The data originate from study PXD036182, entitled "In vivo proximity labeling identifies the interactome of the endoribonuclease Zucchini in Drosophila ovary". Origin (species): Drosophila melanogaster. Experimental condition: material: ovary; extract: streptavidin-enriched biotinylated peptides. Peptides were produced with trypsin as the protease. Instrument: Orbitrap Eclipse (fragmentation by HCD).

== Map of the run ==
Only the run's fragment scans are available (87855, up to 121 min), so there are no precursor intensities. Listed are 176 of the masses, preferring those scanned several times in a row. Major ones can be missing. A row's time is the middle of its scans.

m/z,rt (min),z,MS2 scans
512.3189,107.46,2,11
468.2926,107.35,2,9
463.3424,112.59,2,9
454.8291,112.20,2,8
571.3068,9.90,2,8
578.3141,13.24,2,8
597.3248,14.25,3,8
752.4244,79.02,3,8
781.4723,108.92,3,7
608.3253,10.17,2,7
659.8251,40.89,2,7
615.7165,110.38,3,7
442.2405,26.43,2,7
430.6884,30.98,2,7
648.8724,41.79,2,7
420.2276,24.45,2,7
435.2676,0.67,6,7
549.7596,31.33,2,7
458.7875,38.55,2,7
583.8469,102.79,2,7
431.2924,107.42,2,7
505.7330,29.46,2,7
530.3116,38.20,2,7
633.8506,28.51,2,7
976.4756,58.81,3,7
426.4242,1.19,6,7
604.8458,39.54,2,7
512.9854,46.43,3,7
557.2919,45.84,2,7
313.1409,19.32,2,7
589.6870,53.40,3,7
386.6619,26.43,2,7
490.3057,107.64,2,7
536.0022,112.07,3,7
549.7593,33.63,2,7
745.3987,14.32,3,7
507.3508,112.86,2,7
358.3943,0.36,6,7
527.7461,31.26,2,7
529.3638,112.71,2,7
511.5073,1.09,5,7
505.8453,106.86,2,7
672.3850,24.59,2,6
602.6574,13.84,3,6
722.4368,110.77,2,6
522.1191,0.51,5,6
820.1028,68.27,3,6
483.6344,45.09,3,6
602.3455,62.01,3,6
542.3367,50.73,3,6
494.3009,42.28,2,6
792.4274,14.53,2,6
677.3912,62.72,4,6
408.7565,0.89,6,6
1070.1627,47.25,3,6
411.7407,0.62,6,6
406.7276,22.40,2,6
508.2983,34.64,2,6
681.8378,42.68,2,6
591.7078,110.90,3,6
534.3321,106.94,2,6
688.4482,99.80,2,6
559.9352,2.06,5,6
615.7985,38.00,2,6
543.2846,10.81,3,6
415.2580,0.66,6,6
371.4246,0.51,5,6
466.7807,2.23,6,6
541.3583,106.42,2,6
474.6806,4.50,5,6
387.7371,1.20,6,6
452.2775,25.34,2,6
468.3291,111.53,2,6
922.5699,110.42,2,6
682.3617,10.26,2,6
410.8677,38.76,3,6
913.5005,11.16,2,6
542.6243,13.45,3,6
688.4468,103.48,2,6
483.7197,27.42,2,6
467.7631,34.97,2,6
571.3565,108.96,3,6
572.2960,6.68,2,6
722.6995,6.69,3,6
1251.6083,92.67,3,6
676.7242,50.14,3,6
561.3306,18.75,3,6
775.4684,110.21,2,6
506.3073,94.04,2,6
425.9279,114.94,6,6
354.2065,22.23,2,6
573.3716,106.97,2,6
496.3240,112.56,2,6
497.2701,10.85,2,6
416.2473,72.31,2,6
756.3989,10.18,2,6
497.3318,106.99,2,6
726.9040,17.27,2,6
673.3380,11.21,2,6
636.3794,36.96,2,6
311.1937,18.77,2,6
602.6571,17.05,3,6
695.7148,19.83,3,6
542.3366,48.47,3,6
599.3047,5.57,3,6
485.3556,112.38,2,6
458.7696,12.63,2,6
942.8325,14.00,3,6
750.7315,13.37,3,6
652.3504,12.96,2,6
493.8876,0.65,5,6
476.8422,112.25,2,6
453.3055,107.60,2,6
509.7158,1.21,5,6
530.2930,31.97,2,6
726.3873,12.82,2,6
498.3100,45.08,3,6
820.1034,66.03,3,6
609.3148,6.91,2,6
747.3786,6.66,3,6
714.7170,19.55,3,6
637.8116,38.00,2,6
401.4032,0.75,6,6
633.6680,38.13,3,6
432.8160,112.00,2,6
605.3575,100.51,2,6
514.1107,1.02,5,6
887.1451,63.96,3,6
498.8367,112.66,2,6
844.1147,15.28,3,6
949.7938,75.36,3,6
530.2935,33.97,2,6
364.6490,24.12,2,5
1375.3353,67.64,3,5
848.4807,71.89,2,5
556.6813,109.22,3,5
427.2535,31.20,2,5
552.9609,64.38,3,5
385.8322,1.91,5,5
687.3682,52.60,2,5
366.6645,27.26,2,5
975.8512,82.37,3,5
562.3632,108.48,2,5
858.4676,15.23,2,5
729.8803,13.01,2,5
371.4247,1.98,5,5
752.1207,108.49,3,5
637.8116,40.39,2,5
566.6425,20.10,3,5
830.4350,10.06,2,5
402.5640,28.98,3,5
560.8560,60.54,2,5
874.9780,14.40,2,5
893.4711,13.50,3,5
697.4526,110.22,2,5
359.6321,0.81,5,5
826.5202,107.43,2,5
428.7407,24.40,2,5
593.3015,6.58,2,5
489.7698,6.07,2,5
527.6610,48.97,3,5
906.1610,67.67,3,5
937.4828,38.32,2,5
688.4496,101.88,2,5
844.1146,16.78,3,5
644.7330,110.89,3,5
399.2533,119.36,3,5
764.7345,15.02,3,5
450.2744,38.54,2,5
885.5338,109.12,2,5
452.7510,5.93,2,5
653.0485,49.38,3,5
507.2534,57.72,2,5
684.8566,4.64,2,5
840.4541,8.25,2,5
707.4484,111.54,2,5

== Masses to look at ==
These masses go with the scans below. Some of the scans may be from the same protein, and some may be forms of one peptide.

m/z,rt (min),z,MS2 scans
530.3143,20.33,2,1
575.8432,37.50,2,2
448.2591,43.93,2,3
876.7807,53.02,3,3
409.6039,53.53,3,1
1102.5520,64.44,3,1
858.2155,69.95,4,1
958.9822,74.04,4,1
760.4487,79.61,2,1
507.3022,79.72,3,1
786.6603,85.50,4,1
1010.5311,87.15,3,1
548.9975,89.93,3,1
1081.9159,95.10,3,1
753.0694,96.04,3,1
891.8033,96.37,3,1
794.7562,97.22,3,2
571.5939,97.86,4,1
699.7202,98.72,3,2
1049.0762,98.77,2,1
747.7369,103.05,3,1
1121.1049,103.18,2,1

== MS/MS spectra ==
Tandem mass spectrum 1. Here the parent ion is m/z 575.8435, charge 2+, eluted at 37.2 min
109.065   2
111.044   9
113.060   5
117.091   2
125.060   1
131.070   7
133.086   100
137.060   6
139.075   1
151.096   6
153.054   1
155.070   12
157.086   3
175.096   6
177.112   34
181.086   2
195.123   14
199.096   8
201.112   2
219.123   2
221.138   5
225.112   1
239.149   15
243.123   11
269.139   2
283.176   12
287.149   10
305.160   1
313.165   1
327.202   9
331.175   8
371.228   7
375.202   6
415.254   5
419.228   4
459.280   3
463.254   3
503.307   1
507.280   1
Sequences that fit: none found

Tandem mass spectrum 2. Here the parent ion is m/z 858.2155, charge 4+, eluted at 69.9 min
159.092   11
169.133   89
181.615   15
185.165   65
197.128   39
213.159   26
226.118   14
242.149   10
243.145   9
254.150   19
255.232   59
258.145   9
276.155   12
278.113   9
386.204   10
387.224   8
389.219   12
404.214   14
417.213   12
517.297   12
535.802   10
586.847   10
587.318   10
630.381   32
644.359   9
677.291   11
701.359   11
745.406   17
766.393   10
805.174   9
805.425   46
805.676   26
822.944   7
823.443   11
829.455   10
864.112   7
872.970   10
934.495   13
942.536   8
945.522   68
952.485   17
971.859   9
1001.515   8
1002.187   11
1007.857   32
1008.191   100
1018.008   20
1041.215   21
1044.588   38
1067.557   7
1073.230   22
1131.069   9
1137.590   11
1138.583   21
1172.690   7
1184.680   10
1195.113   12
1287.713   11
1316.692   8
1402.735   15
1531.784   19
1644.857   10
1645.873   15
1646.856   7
Sequences that fit:
#1 LVPVGYGINKLQIMC[Carbamidomethyl]VIEDDKVSIDLLQEK [99%]
Peak assignments: 276.16: y2+ | 404.21: y3+ | 517.30: y4+ | 630.38: y5+ | 745.41: y6+ | 945.52: y8+ | 1044.59: y9+ | 1172.69: y10+ | 586.85: y10++ | 1287.71: y11+ | 644.36: y11++ | 1402.74: y12+ | 1531.78: y13+ | 766.39: y13++ | 1644.86: y14+ | 822.94: y14++ | 952.49: y16++ | 1018.01: y17++ | 1138.58: y19++ | 1195.11: y20++ | 934.50: y24+++ | 1007.86: y26+++ | 1073.23: y28+++ | 805.17: y28++++ | 213.16: b2+ | 971.86: b26+++ | 258.15: y2-H2O+ | 386.20: y3-H2O+ | 185.17: a2+ | 169.13: VP-CO internal | 197.13: VP internal | 242.15: LQ internal | 243.15: NK internal | 254.15: PVG internal | 278.11: GYG internal | 417.21: PVGY internal | 587.32: PVGYGI internal | 823.44: y14++ isotope | 1008.19: y26+++ isotope | 1645.87: y14+ isotope

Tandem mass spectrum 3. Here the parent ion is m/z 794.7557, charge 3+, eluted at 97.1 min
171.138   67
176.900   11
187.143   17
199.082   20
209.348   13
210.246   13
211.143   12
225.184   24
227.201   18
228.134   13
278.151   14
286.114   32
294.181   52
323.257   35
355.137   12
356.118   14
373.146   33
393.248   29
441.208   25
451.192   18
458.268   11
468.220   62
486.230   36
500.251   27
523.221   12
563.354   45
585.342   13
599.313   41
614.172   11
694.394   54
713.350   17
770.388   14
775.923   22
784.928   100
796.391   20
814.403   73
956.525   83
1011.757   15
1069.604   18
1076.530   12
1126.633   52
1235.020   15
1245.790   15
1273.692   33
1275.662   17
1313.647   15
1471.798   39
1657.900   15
Sequences that fit:
#1 [Carbamidomethyl]-NNSLLNTPPTFGIYVMGLVFK [75%]
Peak assignments: 294.18: y2+ | 393.25: y3+ | 563.35: y5+ | 694.39: y6+ | 956.53: y8+ | 1069.60: y9+ | 1126.63: y10+ | 1273.69: y11+ | 1471.80: y13+ | 784.93: y14++ | 286.11: b2+ | 373.15: b3+ | 486.23: b4+ | 599.31: b5+ | 713.35: b6+ | 814.40: b7+ | 1313.65: b12+ | 775.92: y14-H2O++ | 355.14: b3-H2O+ | 356.12: b3-NH3+ | 468.22: b4-H2O+ | 796.39: b7-H2O+ | 228.13: LN internal | 500.25: PPTFG internal

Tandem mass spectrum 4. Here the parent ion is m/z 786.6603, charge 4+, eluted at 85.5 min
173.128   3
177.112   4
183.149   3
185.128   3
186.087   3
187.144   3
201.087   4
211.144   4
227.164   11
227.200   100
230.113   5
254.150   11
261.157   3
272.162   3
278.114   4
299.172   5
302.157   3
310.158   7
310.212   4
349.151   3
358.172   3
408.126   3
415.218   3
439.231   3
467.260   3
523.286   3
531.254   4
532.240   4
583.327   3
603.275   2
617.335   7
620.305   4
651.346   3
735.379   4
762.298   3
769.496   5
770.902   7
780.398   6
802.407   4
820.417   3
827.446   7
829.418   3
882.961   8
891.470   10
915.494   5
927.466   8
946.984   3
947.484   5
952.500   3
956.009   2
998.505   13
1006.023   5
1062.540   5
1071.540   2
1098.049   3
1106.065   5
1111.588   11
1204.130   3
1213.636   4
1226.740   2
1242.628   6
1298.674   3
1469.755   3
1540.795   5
Sequences that fit:
#1 ASLYNAVTLAETQQLANLMLAFYKNNKN [99%]
Peak assignments: 261.16: y2+ | 617.34: y5+ | 780.40: y6+ | 927.47: y7+ | 998.51: y8+ | 1111.59: y9+ | 1242.63: y10+ | 1469.76: y12+ | 735.38: y12++ | 1540.80: y13+ | 770.90: y13++ | 827.45: y14++ | 891.47: y15++ | 1006.02: y17++ | 1106.07: y19++ | 272.16: b3+ | 620.31: b6+ | 820.42: b8+ | 358.17: y3-NH3+ | 882.96: y15-NH3++ | 946.98: y16-NH3++ | 1204.13: y21-H2O++ | 254.15: b3-H2O+ | 531.25: b5-H2O+ | 532.24: b5-NH3+ | 603.28: b6-NH3+ | 802.41: b8-H2O+ | 915.49: b9-H2O+ | 185.13: LA internal | 186.09: NA internal | 201.09: AE internal | 230.11: TQ internal | 278.11: YN internal | 299.17: LAN internal | 349.15: YNA internal | 415.22: TLAE internal | 439.23: FYK internal | 947.48: y16-NH3++ isotope

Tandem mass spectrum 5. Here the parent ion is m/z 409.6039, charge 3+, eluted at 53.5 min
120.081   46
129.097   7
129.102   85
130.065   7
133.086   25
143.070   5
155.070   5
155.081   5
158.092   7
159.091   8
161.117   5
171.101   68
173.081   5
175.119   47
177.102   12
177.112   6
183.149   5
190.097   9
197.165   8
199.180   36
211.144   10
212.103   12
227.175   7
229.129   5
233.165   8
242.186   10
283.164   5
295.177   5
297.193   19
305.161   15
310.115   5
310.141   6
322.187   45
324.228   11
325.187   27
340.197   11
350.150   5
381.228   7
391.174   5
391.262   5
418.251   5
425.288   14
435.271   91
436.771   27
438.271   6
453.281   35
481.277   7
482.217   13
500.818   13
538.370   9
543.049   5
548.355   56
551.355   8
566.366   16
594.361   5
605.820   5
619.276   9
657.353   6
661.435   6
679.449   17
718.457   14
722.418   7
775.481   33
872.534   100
Sequences that fit:
#1 LLKPGGLLLFR [99%]
Peak assignments: 175.12: y1+ | 322.19: y2+ | 435.27: y3+ | 548.36: y4+ | 661.44: y5+ | 718.46: y6+ | 775.48: y7+ | 872.53: y8+ | 436.77: y8++ | 500.82: y9++ | 227.18: b2+ | 566.37: b6+ | 679.45: b7+ | 158.09: y1-NH3+ | 305.16: y2-NH3+ | 199.18: a2+ | 538.37: a6+ | 155.08: PG internal | 212.10: PGG internal | 242.19: LK internal | 325.19: PGGL internal | 340.20: KPGG internal | 438.27: PGGLL internal | 551.36: PGGLLL internal | 120.08: imm(F)

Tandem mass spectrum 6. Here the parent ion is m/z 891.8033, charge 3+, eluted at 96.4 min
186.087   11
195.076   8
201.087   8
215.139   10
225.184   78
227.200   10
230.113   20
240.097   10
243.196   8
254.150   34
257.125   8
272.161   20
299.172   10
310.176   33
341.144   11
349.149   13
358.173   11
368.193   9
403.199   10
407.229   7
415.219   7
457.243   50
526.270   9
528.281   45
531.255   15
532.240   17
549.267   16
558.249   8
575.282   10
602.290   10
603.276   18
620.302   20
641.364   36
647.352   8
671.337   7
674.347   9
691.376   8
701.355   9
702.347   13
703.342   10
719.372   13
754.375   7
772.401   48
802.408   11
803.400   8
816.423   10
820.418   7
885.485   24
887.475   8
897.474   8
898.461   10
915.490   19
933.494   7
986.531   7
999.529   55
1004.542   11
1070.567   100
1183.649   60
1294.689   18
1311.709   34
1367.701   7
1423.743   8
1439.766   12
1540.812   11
Relative to scan 4, the neutral mass is about 470.22 Da lighter. Recurring here: that scan's b3+, b6+ and b8+. Moved by the same mass: that scan's y6+ to 310.18 (y2+ here), y7+ to 457.24 (y3+ here), y8+ to 528.28 (y4+ here), y9+ to 641.36 (y5+ here), y10+ to 772.40 (y6+ here).
Sequences that fit:
#1 ASLYNAVTLAETQQLANLMLAFYK [99%]
Peak assignments: 310.18: y2+ | 457.24: y3+ | 528.28: y4+ | 641.36: y5+ | 772.40: y6+ | 885.49: y7+ | 999.53: y8+ | 1070.57: y9+ | 1183.65: y10+ | 1311.71: y11+ | 1439.77: y12+ | 1540.81: y13+ | 272.16: b3+ | 549.27: b5+ | 620.30: b6+ | 719.37: b7+ | 820.42: b8+ | 933.49: b9+ | 1004.54: b10+ | 1294.69: y11-NH3+ | 254.15: b3-H2O+ | 531.26: b5-H2O+ | 532.24: b5-NH3+ | 602.29: b6-H2O+ | 603.28: b6-NH3+ | 701.36: b7-H2O+ | 702.35: b7-NH3+ | 802.41: b8-H2O+ | 803.40: b8-NH3+ | 915.49: b9-H2O+ | 986.53: b10-H2O+ | 691.38: a7+ | 186.09: NA internal | 201.09: AE internal | 215.14: TL internal | 230.11: TQ internal | 257.13: QQ internal | 299.17: LAN internal | 349.15: YNA internal | 358.17: TQQ internal | 415.22: TLAE internal

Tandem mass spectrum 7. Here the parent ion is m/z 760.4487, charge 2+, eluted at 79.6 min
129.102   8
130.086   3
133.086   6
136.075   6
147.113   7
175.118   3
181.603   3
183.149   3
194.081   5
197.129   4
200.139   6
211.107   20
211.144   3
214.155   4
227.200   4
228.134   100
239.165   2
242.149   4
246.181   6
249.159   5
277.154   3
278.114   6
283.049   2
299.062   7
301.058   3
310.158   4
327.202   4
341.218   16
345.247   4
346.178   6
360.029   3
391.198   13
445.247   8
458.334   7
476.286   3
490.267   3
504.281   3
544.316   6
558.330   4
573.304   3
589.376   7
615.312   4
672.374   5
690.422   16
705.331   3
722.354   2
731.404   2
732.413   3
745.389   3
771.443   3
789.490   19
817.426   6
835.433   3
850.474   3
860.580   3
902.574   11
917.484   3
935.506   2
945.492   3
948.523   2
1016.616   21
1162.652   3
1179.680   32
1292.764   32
Sequences that fit:
#1 VQIYNLVTMLVVK [99%]
Peak assignments: 147.11: y1+ | 246.18: y2+ | 345.25: y3+ | 458.33: y4+ | 589.38: y5+ | 690.42: y6+ | 789.49: y7+ | 902.57: y8+ | 1016.62: y9+ | 1179.68: y10+ | 1292.76: y11+ | 228.13: b2+ | 341.22: b3+ | 504.28: b4+ | 731.40: b6+ | 129.10: y1-H2O+ | 130.09: y1-NH3+ | 1162.65: y10-NH3+ | 211.11: b2-NH3+ | 200.14: a2+ | 476.29: a4+ | 214.16: QI-CO internal | 242.15: QI internal | 249.16: IY-CO internal | 277.15: IY internal | 278.11: YN internal | 327.20: NLV internal | 346.18: TML internal | 391.20: IYN internal | 445.25: LVTM internal | 490.27: YNLV internal | 136.08: imm(Y)

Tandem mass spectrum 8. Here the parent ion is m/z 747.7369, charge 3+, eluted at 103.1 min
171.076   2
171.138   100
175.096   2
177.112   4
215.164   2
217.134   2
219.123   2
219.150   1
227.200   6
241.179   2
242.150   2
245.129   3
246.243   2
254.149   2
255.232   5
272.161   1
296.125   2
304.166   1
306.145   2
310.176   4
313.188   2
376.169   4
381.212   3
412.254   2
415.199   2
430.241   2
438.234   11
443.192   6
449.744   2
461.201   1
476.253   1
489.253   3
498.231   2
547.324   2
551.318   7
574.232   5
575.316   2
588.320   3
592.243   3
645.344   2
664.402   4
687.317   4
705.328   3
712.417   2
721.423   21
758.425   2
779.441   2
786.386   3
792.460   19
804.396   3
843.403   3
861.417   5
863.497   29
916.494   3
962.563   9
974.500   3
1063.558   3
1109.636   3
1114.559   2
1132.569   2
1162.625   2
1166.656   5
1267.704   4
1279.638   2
Sequences that fit:
#1 ESPFMLVGITGFVAAGLIGAYK [99%]
Peak assignments: 310.18: y2+ | 381.21: y3+ | 438.23: y4+ | 551.32: y5+ | 664.40: y6+ | 721.42: y7+ | 792.46: y8+ | 863.50: y9+ | 962.56: y10+ | 1109.64: y11+ | 1166.66: y12+ | 1267.70: y13+ | 461.20: b4+ | 592.24: b5+ | 705.33: b6+ | 804.40: b7+ | 861.42: b8+ | 974.50: b9+ | 1132.57: b11+ | 1279.64: b12+ | 575.32: y12-NH3++ | 296.13: b3-H2O+ | 443.19: b4-H2O+ | 574.23: b5-H2O+ | 687.32: b6-H2O+ | 786.39: b7-H2O+ | 843.40: b8-H2O+ | 1114.56: b11-H2O+ | 217.13: PF-CO internal | 242.15: VAA internal | 245.13: PF internal | 254.15: GIT-H2O internal | 272.16: GIT internal | 304.17: GFV internal | 306.15: TGF internal | 313.19: AAGL internal | 376.17: PFM internal | 489.25: PFML internal | 588.32: PFMLV internal | 645.34: PFMLVG internal

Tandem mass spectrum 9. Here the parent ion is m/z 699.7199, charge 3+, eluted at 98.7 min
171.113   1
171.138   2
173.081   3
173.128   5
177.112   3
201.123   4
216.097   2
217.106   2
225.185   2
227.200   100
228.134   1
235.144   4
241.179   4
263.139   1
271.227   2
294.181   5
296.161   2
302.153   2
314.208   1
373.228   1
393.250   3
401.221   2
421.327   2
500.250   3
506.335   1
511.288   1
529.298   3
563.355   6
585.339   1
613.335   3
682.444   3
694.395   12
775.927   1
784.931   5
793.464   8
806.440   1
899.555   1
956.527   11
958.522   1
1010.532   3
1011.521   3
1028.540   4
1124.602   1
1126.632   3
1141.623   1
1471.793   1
Sequences that fit:
#1 SLLNTPPTFGIYVMGLVFK [99%]
Peak assignments: 294.18: y2+ | 393.25: y3+ | 506.34: y4+ | 563.36: y5+ | 694.40: y6+ | 793.46: y7+ | 956.53: y8+ | 1126.63: y10+ | 1471.79: y13+ | 784.93: y14++ | 201.12: b2+ | 314.21: b3+ | 529.30: b5+ | 1028.54: b10+ | 1141.62: b11+ | 775.93: y14-H2O++ | 511.29: b5-H2O+ | 806.44: b8-H2O+ | 1010.53: b10-H2O+ | 1011.52: b10-NH3+ | 1124.60: b11-NH3+ | 173.13: a2+ | 296.16: TPP internal | 302.15: MGL internal | 401.22: VMGL internal | 500.25: PPTFG internal | 613.34: PPTFGI internal

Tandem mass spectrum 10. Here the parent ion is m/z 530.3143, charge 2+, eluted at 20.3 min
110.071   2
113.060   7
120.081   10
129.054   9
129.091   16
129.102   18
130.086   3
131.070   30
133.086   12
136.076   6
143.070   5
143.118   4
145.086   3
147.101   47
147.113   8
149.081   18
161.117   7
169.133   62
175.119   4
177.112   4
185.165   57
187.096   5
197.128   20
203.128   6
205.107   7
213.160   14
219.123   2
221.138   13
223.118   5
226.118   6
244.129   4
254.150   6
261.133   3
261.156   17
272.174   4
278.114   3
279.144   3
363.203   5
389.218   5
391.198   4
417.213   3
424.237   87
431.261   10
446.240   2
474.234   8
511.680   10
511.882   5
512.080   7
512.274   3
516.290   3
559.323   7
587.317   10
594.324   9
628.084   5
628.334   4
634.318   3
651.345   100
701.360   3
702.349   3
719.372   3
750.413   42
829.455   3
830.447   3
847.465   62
Sequences that fit:
#1 LVPVGYGINK [99%]
Peak assignments: 147.11: y1+ | 261.16: y2+ | 431.26: y4+ | 594.32: y5+ | 651.35: y6+ | 750.41: y7+ | 847.47: y8+ | 424.24: y8++ | 213.16: b2+ | 129.10: y1-H2O+ | 130.09: y1-NH3+ | 244.13: y2-NH3+ | 634.32: y6-NH3+ | 830.45: y8-NH3+ | 185.17: a2+ | 169.13: VP-CO internal | 197.13: VP internal | 254.15: PVG internal | 278.11: GYG internal | 391.20: GYGI internal | 417.21: PVGY internal | 474.23: PVGYG internal | 587.32: PVGYGI internal | 136.08: imm(Y)

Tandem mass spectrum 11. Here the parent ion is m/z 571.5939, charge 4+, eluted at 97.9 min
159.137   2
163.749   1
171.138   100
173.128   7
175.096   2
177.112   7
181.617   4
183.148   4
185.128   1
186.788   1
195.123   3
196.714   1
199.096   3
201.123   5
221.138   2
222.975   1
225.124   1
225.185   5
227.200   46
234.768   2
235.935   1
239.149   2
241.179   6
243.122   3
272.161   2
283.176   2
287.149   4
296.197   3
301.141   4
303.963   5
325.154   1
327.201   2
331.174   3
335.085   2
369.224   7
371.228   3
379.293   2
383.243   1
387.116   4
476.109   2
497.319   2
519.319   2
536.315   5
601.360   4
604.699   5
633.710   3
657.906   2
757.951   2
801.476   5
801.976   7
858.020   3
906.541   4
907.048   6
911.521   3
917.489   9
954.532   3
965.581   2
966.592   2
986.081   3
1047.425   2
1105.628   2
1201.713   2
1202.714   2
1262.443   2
Sequences that fit:
#1 LSIASPLSSLIHVLQNLKPPR [99%]
Peak assignments: 369.22: y3+ | 497.32: y4+ | 965.58: y8+ | 1201.71: y10+ | 601.36: y10++ | 657.91: y11++ | 801.48: y14++ | 858.02: y15++ | 906.54: y16++ | 604.70: y16+++ | 633.71: y17+++ | 201.12: b2+ | 296.20: b3-H2O+ | 173.13: a2+ | 801.98: y14++ isotope | 907.05: y16++ isotope | 966.59: y8+ isotope | 1202.71: y10+ isotope

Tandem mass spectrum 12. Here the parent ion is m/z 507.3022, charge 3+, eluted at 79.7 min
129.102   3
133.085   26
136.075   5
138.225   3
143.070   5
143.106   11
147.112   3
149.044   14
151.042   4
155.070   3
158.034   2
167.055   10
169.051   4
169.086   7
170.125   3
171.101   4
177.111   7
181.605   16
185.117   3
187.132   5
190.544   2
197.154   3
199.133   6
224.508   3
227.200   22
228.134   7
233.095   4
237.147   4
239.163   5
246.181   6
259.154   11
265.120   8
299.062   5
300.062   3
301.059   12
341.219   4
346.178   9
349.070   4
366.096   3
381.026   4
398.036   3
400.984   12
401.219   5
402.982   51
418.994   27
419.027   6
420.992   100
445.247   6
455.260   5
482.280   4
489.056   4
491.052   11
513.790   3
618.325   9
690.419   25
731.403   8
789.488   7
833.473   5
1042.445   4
Same neutral mass as scan 7, at another charge and at about the same time. Recurring here: scan 7's b2+, b3+, b6+, y1+, y2+, y6+ and y7+.
Sequences that fit:
#1 VQIYNLVTMLVVK [90%]
Peak assignments: 147.11: y1+ | 246.18: y2+ | 690.42: y6+ | 789.49: y7+ | 228.13: b2+ | 341.22: b3+ | 618.33: b5+ | 731.40: b6+ | 129.10: y1-H2O+ | 136.08: imm(Y)

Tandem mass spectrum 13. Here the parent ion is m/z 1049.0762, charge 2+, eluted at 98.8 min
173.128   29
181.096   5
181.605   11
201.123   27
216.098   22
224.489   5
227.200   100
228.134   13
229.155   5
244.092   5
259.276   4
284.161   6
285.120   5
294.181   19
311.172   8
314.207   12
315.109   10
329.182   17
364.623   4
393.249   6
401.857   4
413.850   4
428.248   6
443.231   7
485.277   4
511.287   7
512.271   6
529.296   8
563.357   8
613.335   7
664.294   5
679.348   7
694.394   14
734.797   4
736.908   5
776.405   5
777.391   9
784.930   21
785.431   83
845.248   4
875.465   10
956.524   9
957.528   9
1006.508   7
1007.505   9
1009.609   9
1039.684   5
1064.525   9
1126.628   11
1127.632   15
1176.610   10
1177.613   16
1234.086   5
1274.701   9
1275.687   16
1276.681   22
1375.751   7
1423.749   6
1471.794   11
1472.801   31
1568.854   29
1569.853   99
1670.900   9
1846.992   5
Same neutral mass as scan 9, at another charge and at about the same time. Shared peaks include scan 9's y2+, y3+, y5+, y6+, y8+, y10+, y13+ and y14++.
Sequences that fit:
#1 SLLNTPPTFGIYVMGLVFK [99%]
Peak assignments: 294.18: y2+ | 393.25: y3+ | 563.36: y5+ | 694.39: y6+ | 956.52: y8+ | 1126.63: y10+ | 1471.79: y13+ | 1568.85: y14+ | 784.93: y14++ | 201.12: b2+ | 314.21: b3+ | 428.25: b4+ | 529.30: b5+ | 511.29: b5-H2O+ | 512.27: b5-NH3+ | 173.13: a2+ | 311.17: LNT-H2O internal | 329.18: LNT internal | 443.23: PPTF internal | 613.34: PPTFGI internal | 679.35: PTFGIY internal | 957.53: y8+ isotope

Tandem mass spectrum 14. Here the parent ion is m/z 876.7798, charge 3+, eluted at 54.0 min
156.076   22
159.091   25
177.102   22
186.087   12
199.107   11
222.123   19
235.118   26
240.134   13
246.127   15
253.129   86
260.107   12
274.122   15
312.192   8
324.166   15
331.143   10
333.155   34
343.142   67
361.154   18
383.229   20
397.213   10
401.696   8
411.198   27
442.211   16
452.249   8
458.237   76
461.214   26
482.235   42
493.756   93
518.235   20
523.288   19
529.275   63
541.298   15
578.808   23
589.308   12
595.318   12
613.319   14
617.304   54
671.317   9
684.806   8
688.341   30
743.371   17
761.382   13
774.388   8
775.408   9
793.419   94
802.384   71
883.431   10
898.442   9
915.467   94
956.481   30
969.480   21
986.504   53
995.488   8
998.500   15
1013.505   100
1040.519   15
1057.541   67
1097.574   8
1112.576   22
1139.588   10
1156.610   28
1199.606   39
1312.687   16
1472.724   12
Sequences that fit: no reliable match

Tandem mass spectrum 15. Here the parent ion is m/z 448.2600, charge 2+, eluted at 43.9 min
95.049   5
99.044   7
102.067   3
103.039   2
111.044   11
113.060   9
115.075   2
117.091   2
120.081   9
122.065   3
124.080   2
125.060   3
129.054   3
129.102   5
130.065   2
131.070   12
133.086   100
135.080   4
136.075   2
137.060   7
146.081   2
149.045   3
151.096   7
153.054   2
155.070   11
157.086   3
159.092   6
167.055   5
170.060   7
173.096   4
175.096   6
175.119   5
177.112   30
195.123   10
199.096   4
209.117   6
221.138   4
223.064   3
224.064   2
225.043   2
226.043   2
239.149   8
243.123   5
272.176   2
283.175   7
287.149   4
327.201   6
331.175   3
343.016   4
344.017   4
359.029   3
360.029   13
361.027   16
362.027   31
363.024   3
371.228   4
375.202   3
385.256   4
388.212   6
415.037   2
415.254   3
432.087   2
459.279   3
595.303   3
Sequences that fit: no confident match

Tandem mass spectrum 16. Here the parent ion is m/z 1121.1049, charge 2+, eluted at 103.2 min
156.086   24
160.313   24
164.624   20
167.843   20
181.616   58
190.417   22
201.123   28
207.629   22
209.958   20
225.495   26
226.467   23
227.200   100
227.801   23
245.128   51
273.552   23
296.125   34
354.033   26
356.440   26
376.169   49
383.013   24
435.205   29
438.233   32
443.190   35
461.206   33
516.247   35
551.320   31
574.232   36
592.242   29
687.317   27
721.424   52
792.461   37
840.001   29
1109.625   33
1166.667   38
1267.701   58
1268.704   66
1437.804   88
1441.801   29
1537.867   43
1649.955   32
Same neutral mass as scan 8, at another charge and at about the same time. The peaks in common include scan 8's b5+, y4+, y5+, y7+, y8+, y11+, y12+ and y13+.
Sequences that fit:
#1 ESPFMLVGITGFVAAGLIGAYK [90%]
Peak assignments: 438.23: y4+ | 551.32: y5+ | 721.42: y7+ | 792.46: y8+ | 1109.63: y11+ | 1166.67: y12+ | 1267.70: y13+ | 1437.80: y15+ | 1649.96: y17+ | 461.21: b4+ | 592.24: b5+ | 296.13: b3-H2O+ | 443.19: b4-H2O+ | 574.23: b5-H2O+ | 687.32: b6-H2O+ | 245.13: PF internal | 376.17: PFM internal | 1268.70: y13+ isotope

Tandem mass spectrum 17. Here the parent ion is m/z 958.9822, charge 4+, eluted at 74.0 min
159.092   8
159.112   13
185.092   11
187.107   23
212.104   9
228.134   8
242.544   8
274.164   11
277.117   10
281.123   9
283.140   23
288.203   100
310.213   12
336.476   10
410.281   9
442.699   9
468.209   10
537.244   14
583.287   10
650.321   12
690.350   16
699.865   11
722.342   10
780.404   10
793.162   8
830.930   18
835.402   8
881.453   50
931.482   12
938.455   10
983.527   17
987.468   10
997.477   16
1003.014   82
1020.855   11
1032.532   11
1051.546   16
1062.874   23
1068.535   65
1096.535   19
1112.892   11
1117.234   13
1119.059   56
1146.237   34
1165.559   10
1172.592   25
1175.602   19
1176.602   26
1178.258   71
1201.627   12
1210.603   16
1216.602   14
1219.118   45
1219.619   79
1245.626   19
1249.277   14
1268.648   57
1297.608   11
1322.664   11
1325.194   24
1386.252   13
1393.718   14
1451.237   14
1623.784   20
Sequences that fit:
#1 VSNPSYGDLNHLVSLTMSGVTTC[Carbamidomethyl]LRFPGQLNADLR [90%]
Peak assignments: 288.20: y2+ | 983.53: y9+ | 780.40: y13++ | 830.93: y14++ | 881.45: y15++ | 1003.01: y18++ | 1068.54: y19++ | 1119.06: y20++ | 1175.60: y21++ | 1219.12: y22++ | 1268.65: y23++ | 1325.19: y24++ | 1393.72: y25++ | 1178.26: y32+++ | 187.11: b2+ | 1297.61: b12+ | 1210.60: y22-NH3++ | 283.14: b3-H2O+ | 468.21: b5-NH3+ | 159.11: a2+ | 185.09: PS internal | 212.10: NP internal | 228.13: LN internal | 1219.62: y22++ isotope

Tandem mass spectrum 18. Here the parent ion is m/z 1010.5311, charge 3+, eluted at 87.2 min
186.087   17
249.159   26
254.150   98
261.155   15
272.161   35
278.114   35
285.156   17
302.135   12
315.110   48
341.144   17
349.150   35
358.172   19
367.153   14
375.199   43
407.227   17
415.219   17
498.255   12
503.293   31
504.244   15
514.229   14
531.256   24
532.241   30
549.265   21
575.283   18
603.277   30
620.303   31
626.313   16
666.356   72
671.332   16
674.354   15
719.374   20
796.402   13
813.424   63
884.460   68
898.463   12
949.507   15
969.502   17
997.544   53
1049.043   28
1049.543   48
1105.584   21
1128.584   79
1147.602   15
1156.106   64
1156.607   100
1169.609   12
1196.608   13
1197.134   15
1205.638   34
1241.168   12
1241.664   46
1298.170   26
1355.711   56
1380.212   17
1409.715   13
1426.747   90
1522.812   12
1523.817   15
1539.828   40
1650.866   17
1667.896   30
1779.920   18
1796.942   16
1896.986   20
Compared with scan 4, this peptide measures about 114.04 Da lighter. Shared peaks include that scan's b3+ and b6+. Shifted by that mass: scan 4's y5+ to 503.29 (y4+ here), y6+ to 666.36 (y5+ here), y7+ to 813.42 (y6+ here), y8+ to 884.46 (y7+ here), y9+ to 997.54 (y8+ here).
Sequences that fit:
#1 ASLYNAVTLAETQQLANLMLAFYKNNK [99%]
Peak assignments: 261.16: y2+ | 375.20: y3+ | 503.29: y4+ | 666.36: y5+ | 813.42: y6+ | 884.46: y7+ | 997.54: y8+ | 1128.58: y9+ | 1241.66: y10+ | 1355.71: y11+ | 1426.75: y12+ | 1539.83: y13+ | 1667.90: y14+ | 1896.99: y16+ | 1049.04: y18++ | 1105.58: y19++ | 1156.11: y20++ | 1205.64: y21++ | 1241.17: y22++ | 1298.17: y23++ | 272.16: b3+ | 549.27: b5+ | 620.30: b6+ | 719.37: b7+ | 358.17: y3-NH3+ | 796.40: y6-NH3+ | 1409.72: y12-NH3+ | 1522.81: y13-NH3+ | 1650.87: y14-NH3+ | 1147.60: y20-NH3++ | 1197.13: y21-NH3++ | 254.15: b3-H2O+ | 531.26: b5-H2O+ | 532.24: b5-NH3+ | 603.28: b6-NH3+ | 186.09: NA internal | 278.11: YN internal | 285.16: NAV internal | 302.14: AET internal | 349.15: YNA internal | 415.22: TLAE internal | 1049.54: y18++ isotope | 1156.61: y20++ isotope | 1523.82: y13-NH3+ isotope

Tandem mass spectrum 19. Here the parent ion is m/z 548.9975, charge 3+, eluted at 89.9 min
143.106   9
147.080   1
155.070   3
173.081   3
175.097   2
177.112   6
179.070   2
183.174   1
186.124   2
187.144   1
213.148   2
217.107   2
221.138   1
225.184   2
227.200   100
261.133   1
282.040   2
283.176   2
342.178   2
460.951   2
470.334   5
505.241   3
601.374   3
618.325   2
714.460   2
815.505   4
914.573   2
Sequences that fit:
#1 NVQYILVTLMPILK [99%]
Peak assignments: 187.14: y3++ | 470.33: y4+ | 601.37: y5+ | 714.46: y6+ | 815.51: y7+ | 914.57: y8+ | 342.18: b3+ | 505.24: b4+ | 618.33: b5+ | 186.12: a2+

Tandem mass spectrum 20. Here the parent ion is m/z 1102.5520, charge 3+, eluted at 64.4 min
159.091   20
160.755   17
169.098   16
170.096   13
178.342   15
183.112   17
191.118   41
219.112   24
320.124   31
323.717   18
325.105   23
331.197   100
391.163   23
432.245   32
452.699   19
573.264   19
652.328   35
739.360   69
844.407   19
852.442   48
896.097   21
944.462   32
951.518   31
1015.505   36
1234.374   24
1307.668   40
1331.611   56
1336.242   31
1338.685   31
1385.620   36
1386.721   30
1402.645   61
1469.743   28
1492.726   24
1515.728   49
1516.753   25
Sequences that fit:
#1 AFGDVTTPQGLKELNAFLADNSYISGYTPSK via the M+1 peak [85%]
Peak assignments: 331.20: y3+ | 432.25: y4+ | 652.33: y6+ | 739.36: y7+ | 852.44: y8+ | 1015.51: y9+ | 1331.61: y12+ | 1402.65: y13+ | 1515.73: y14+ | 219.11: b2+ | 391.16: b4+ | 1385.62: y13-NH3+ | 573.26: b6-H2O+ | 191.12: a2+ | 320.12: FGD internal

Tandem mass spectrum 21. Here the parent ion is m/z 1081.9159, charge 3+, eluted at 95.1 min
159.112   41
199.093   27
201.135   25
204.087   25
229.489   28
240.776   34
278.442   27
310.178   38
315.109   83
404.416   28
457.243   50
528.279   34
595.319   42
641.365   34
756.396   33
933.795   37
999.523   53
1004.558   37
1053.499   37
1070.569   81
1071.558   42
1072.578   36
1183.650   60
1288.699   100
Sequences that fit:
#1 SVGGIRASLYNAVTLAETQQLANLMLAFYK via the M+1 peak [90%]
Peak assignments: 310.18: y2+ | 457.24: y3+ | 528.28: y4+ | 999.52: y8+ | 1070.57: y9+ | 1183.65: y10+ | 641.37: b7+ | 1004.56: b10+ | 595.32: b12++ | 1288.70: b13+ | 159.11: a2+

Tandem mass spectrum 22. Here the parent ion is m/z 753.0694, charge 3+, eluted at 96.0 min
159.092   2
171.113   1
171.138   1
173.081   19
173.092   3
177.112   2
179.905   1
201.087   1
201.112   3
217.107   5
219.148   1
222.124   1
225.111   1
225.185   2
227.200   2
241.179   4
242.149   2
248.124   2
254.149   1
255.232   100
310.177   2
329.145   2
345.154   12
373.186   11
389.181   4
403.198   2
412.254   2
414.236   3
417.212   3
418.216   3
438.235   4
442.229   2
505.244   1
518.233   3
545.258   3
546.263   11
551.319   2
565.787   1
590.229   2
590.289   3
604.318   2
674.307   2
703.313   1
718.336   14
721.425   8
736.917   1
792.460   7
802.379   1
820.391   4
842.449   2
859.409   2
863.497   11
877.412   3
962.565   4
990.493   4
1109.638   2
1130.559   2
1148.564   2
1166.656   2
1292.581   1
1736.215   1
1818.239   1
Compared with scan 16, this peptide measures about 15.99 Da heavier. Shared peaks include that scan's y4+, y5+, y7+, y8+, y11+ and y12+.
Sequences that fit:
#1 ESPFM[Oxidation]LVGITGFVAAGLIGAYK [99%]
Peak assignments: 310.18: y2+ | 438.24: y4+ | 551.32: y5+ | 721.43: y7+ | 792.46: y8+ | 863.50: y9+ | 962.57: y10+ | 1109.64: y11+ | 1166.66: y12+ | 820.39: b7+ | 877.41: b8+ | 990.49: b9+ | 1148.56: b11+ | 590.23: b5-H2O+ | 703.31: b6-H2O+ | 802.38: b7-H2O+ | 859.41: b8-H2O+ | 1130.56: b11-H2O+

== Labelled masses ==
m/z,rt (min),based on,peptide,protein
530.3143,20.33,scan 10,LVPVGYGINK,eEF1beta
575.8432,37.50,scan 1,unknown,-
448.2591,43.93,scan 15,unknown,-
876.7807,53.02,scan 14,unknown,-
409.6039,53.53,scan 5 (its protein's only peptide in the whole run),LLKPGGLLLFR,tRNA N(3)-methylcytidine methyltransferase (A1ZAY5) (rests on one peptide)
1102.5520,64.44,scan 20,AFGDVTTPQGLKELNAFLADNSYISGYTPSK via the M+1 peak,eEF1beta
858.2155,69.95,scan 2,LVPVGYGINKLQIMC[Carbamidomethyl]VIEDDKVSIDLLQEK,eEF1beta
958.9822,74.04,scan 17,VSNPSYGDLNHLVSLTMSGVTTC[Carbamidomethyl]LRFPGQLNADLR,betaTub60D
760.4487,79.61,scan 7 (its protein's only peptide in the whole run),VQIYNLVTMLVVK,EG:25E8.3 (rests on one peptide)
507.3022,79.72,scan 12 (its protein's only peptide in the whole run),VQIYNLVTMLVVK,EG:25E8.3 (rests on one peptide)
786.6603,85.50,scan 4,ASLYNAVTLAETQQLANLMLAFYKNNKN,Psat
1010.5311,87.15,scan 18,ASLYNAVTLAETQQLANLMLAFYKNNK,Psat
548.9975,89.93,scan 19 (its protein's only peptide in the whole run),NVQYILVTLMPILK,Gp210 (rests on one peptide)
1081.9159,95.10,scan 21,SVGGIRASLYNAVTLAETQQLANLMLAFYK via the M+1 peak,Psat
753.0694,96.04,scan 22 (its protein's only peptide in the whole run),ESPFM[Oxidation]LVGITGFVAAGLIGAYK,FI02890p (B5RIK2) (rests on one peptide)
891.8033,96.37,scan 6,ASLYNAVTLAETQQLANLMLAFYK,Psat
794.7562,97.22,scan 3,[Carbamidomethyl]-NNSLLNTPPTFGIYVMGLVFK (uncertain),"Psat, if the peptide is right"
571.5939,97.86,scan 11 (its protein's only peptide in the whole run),LSIASPLSSLIHVLQNLKPPR,Strn-Mlck (rests on one peptide)
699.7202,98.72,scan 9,SLLNTPPTFGIYVMGLVFK,Psat
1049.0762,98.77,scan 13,SLLNTPPTFGIYVMGLVFK,Psat
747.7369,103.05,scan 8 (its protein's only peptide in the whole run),ESPFMLVGITGFVAAGLIGAYK,FI02890p (B5RIK2) (rests on one peptide)
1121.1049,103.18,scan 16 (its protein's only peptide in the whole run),ESPFMLVGITGFVAAGLIGAYK,FI02890p (B5RIK2) (rests on one peptide)

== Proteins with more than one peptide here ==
- Scans 2, 10 and 20: 3 peptides of Probable elongation factor 1-beta (eEF1beta, O96827). These scans cover residues 2-32 and 174-203 of its 222 residues.
- Scans 4, 6, 9, 13, 18 and 21: 5 peptides of Phosphoserine aminotransferase (Psat, Q9VAN0). These scans cover residues 232-250 and 331-364 of its 364 residues. Scan 3 may belong here too.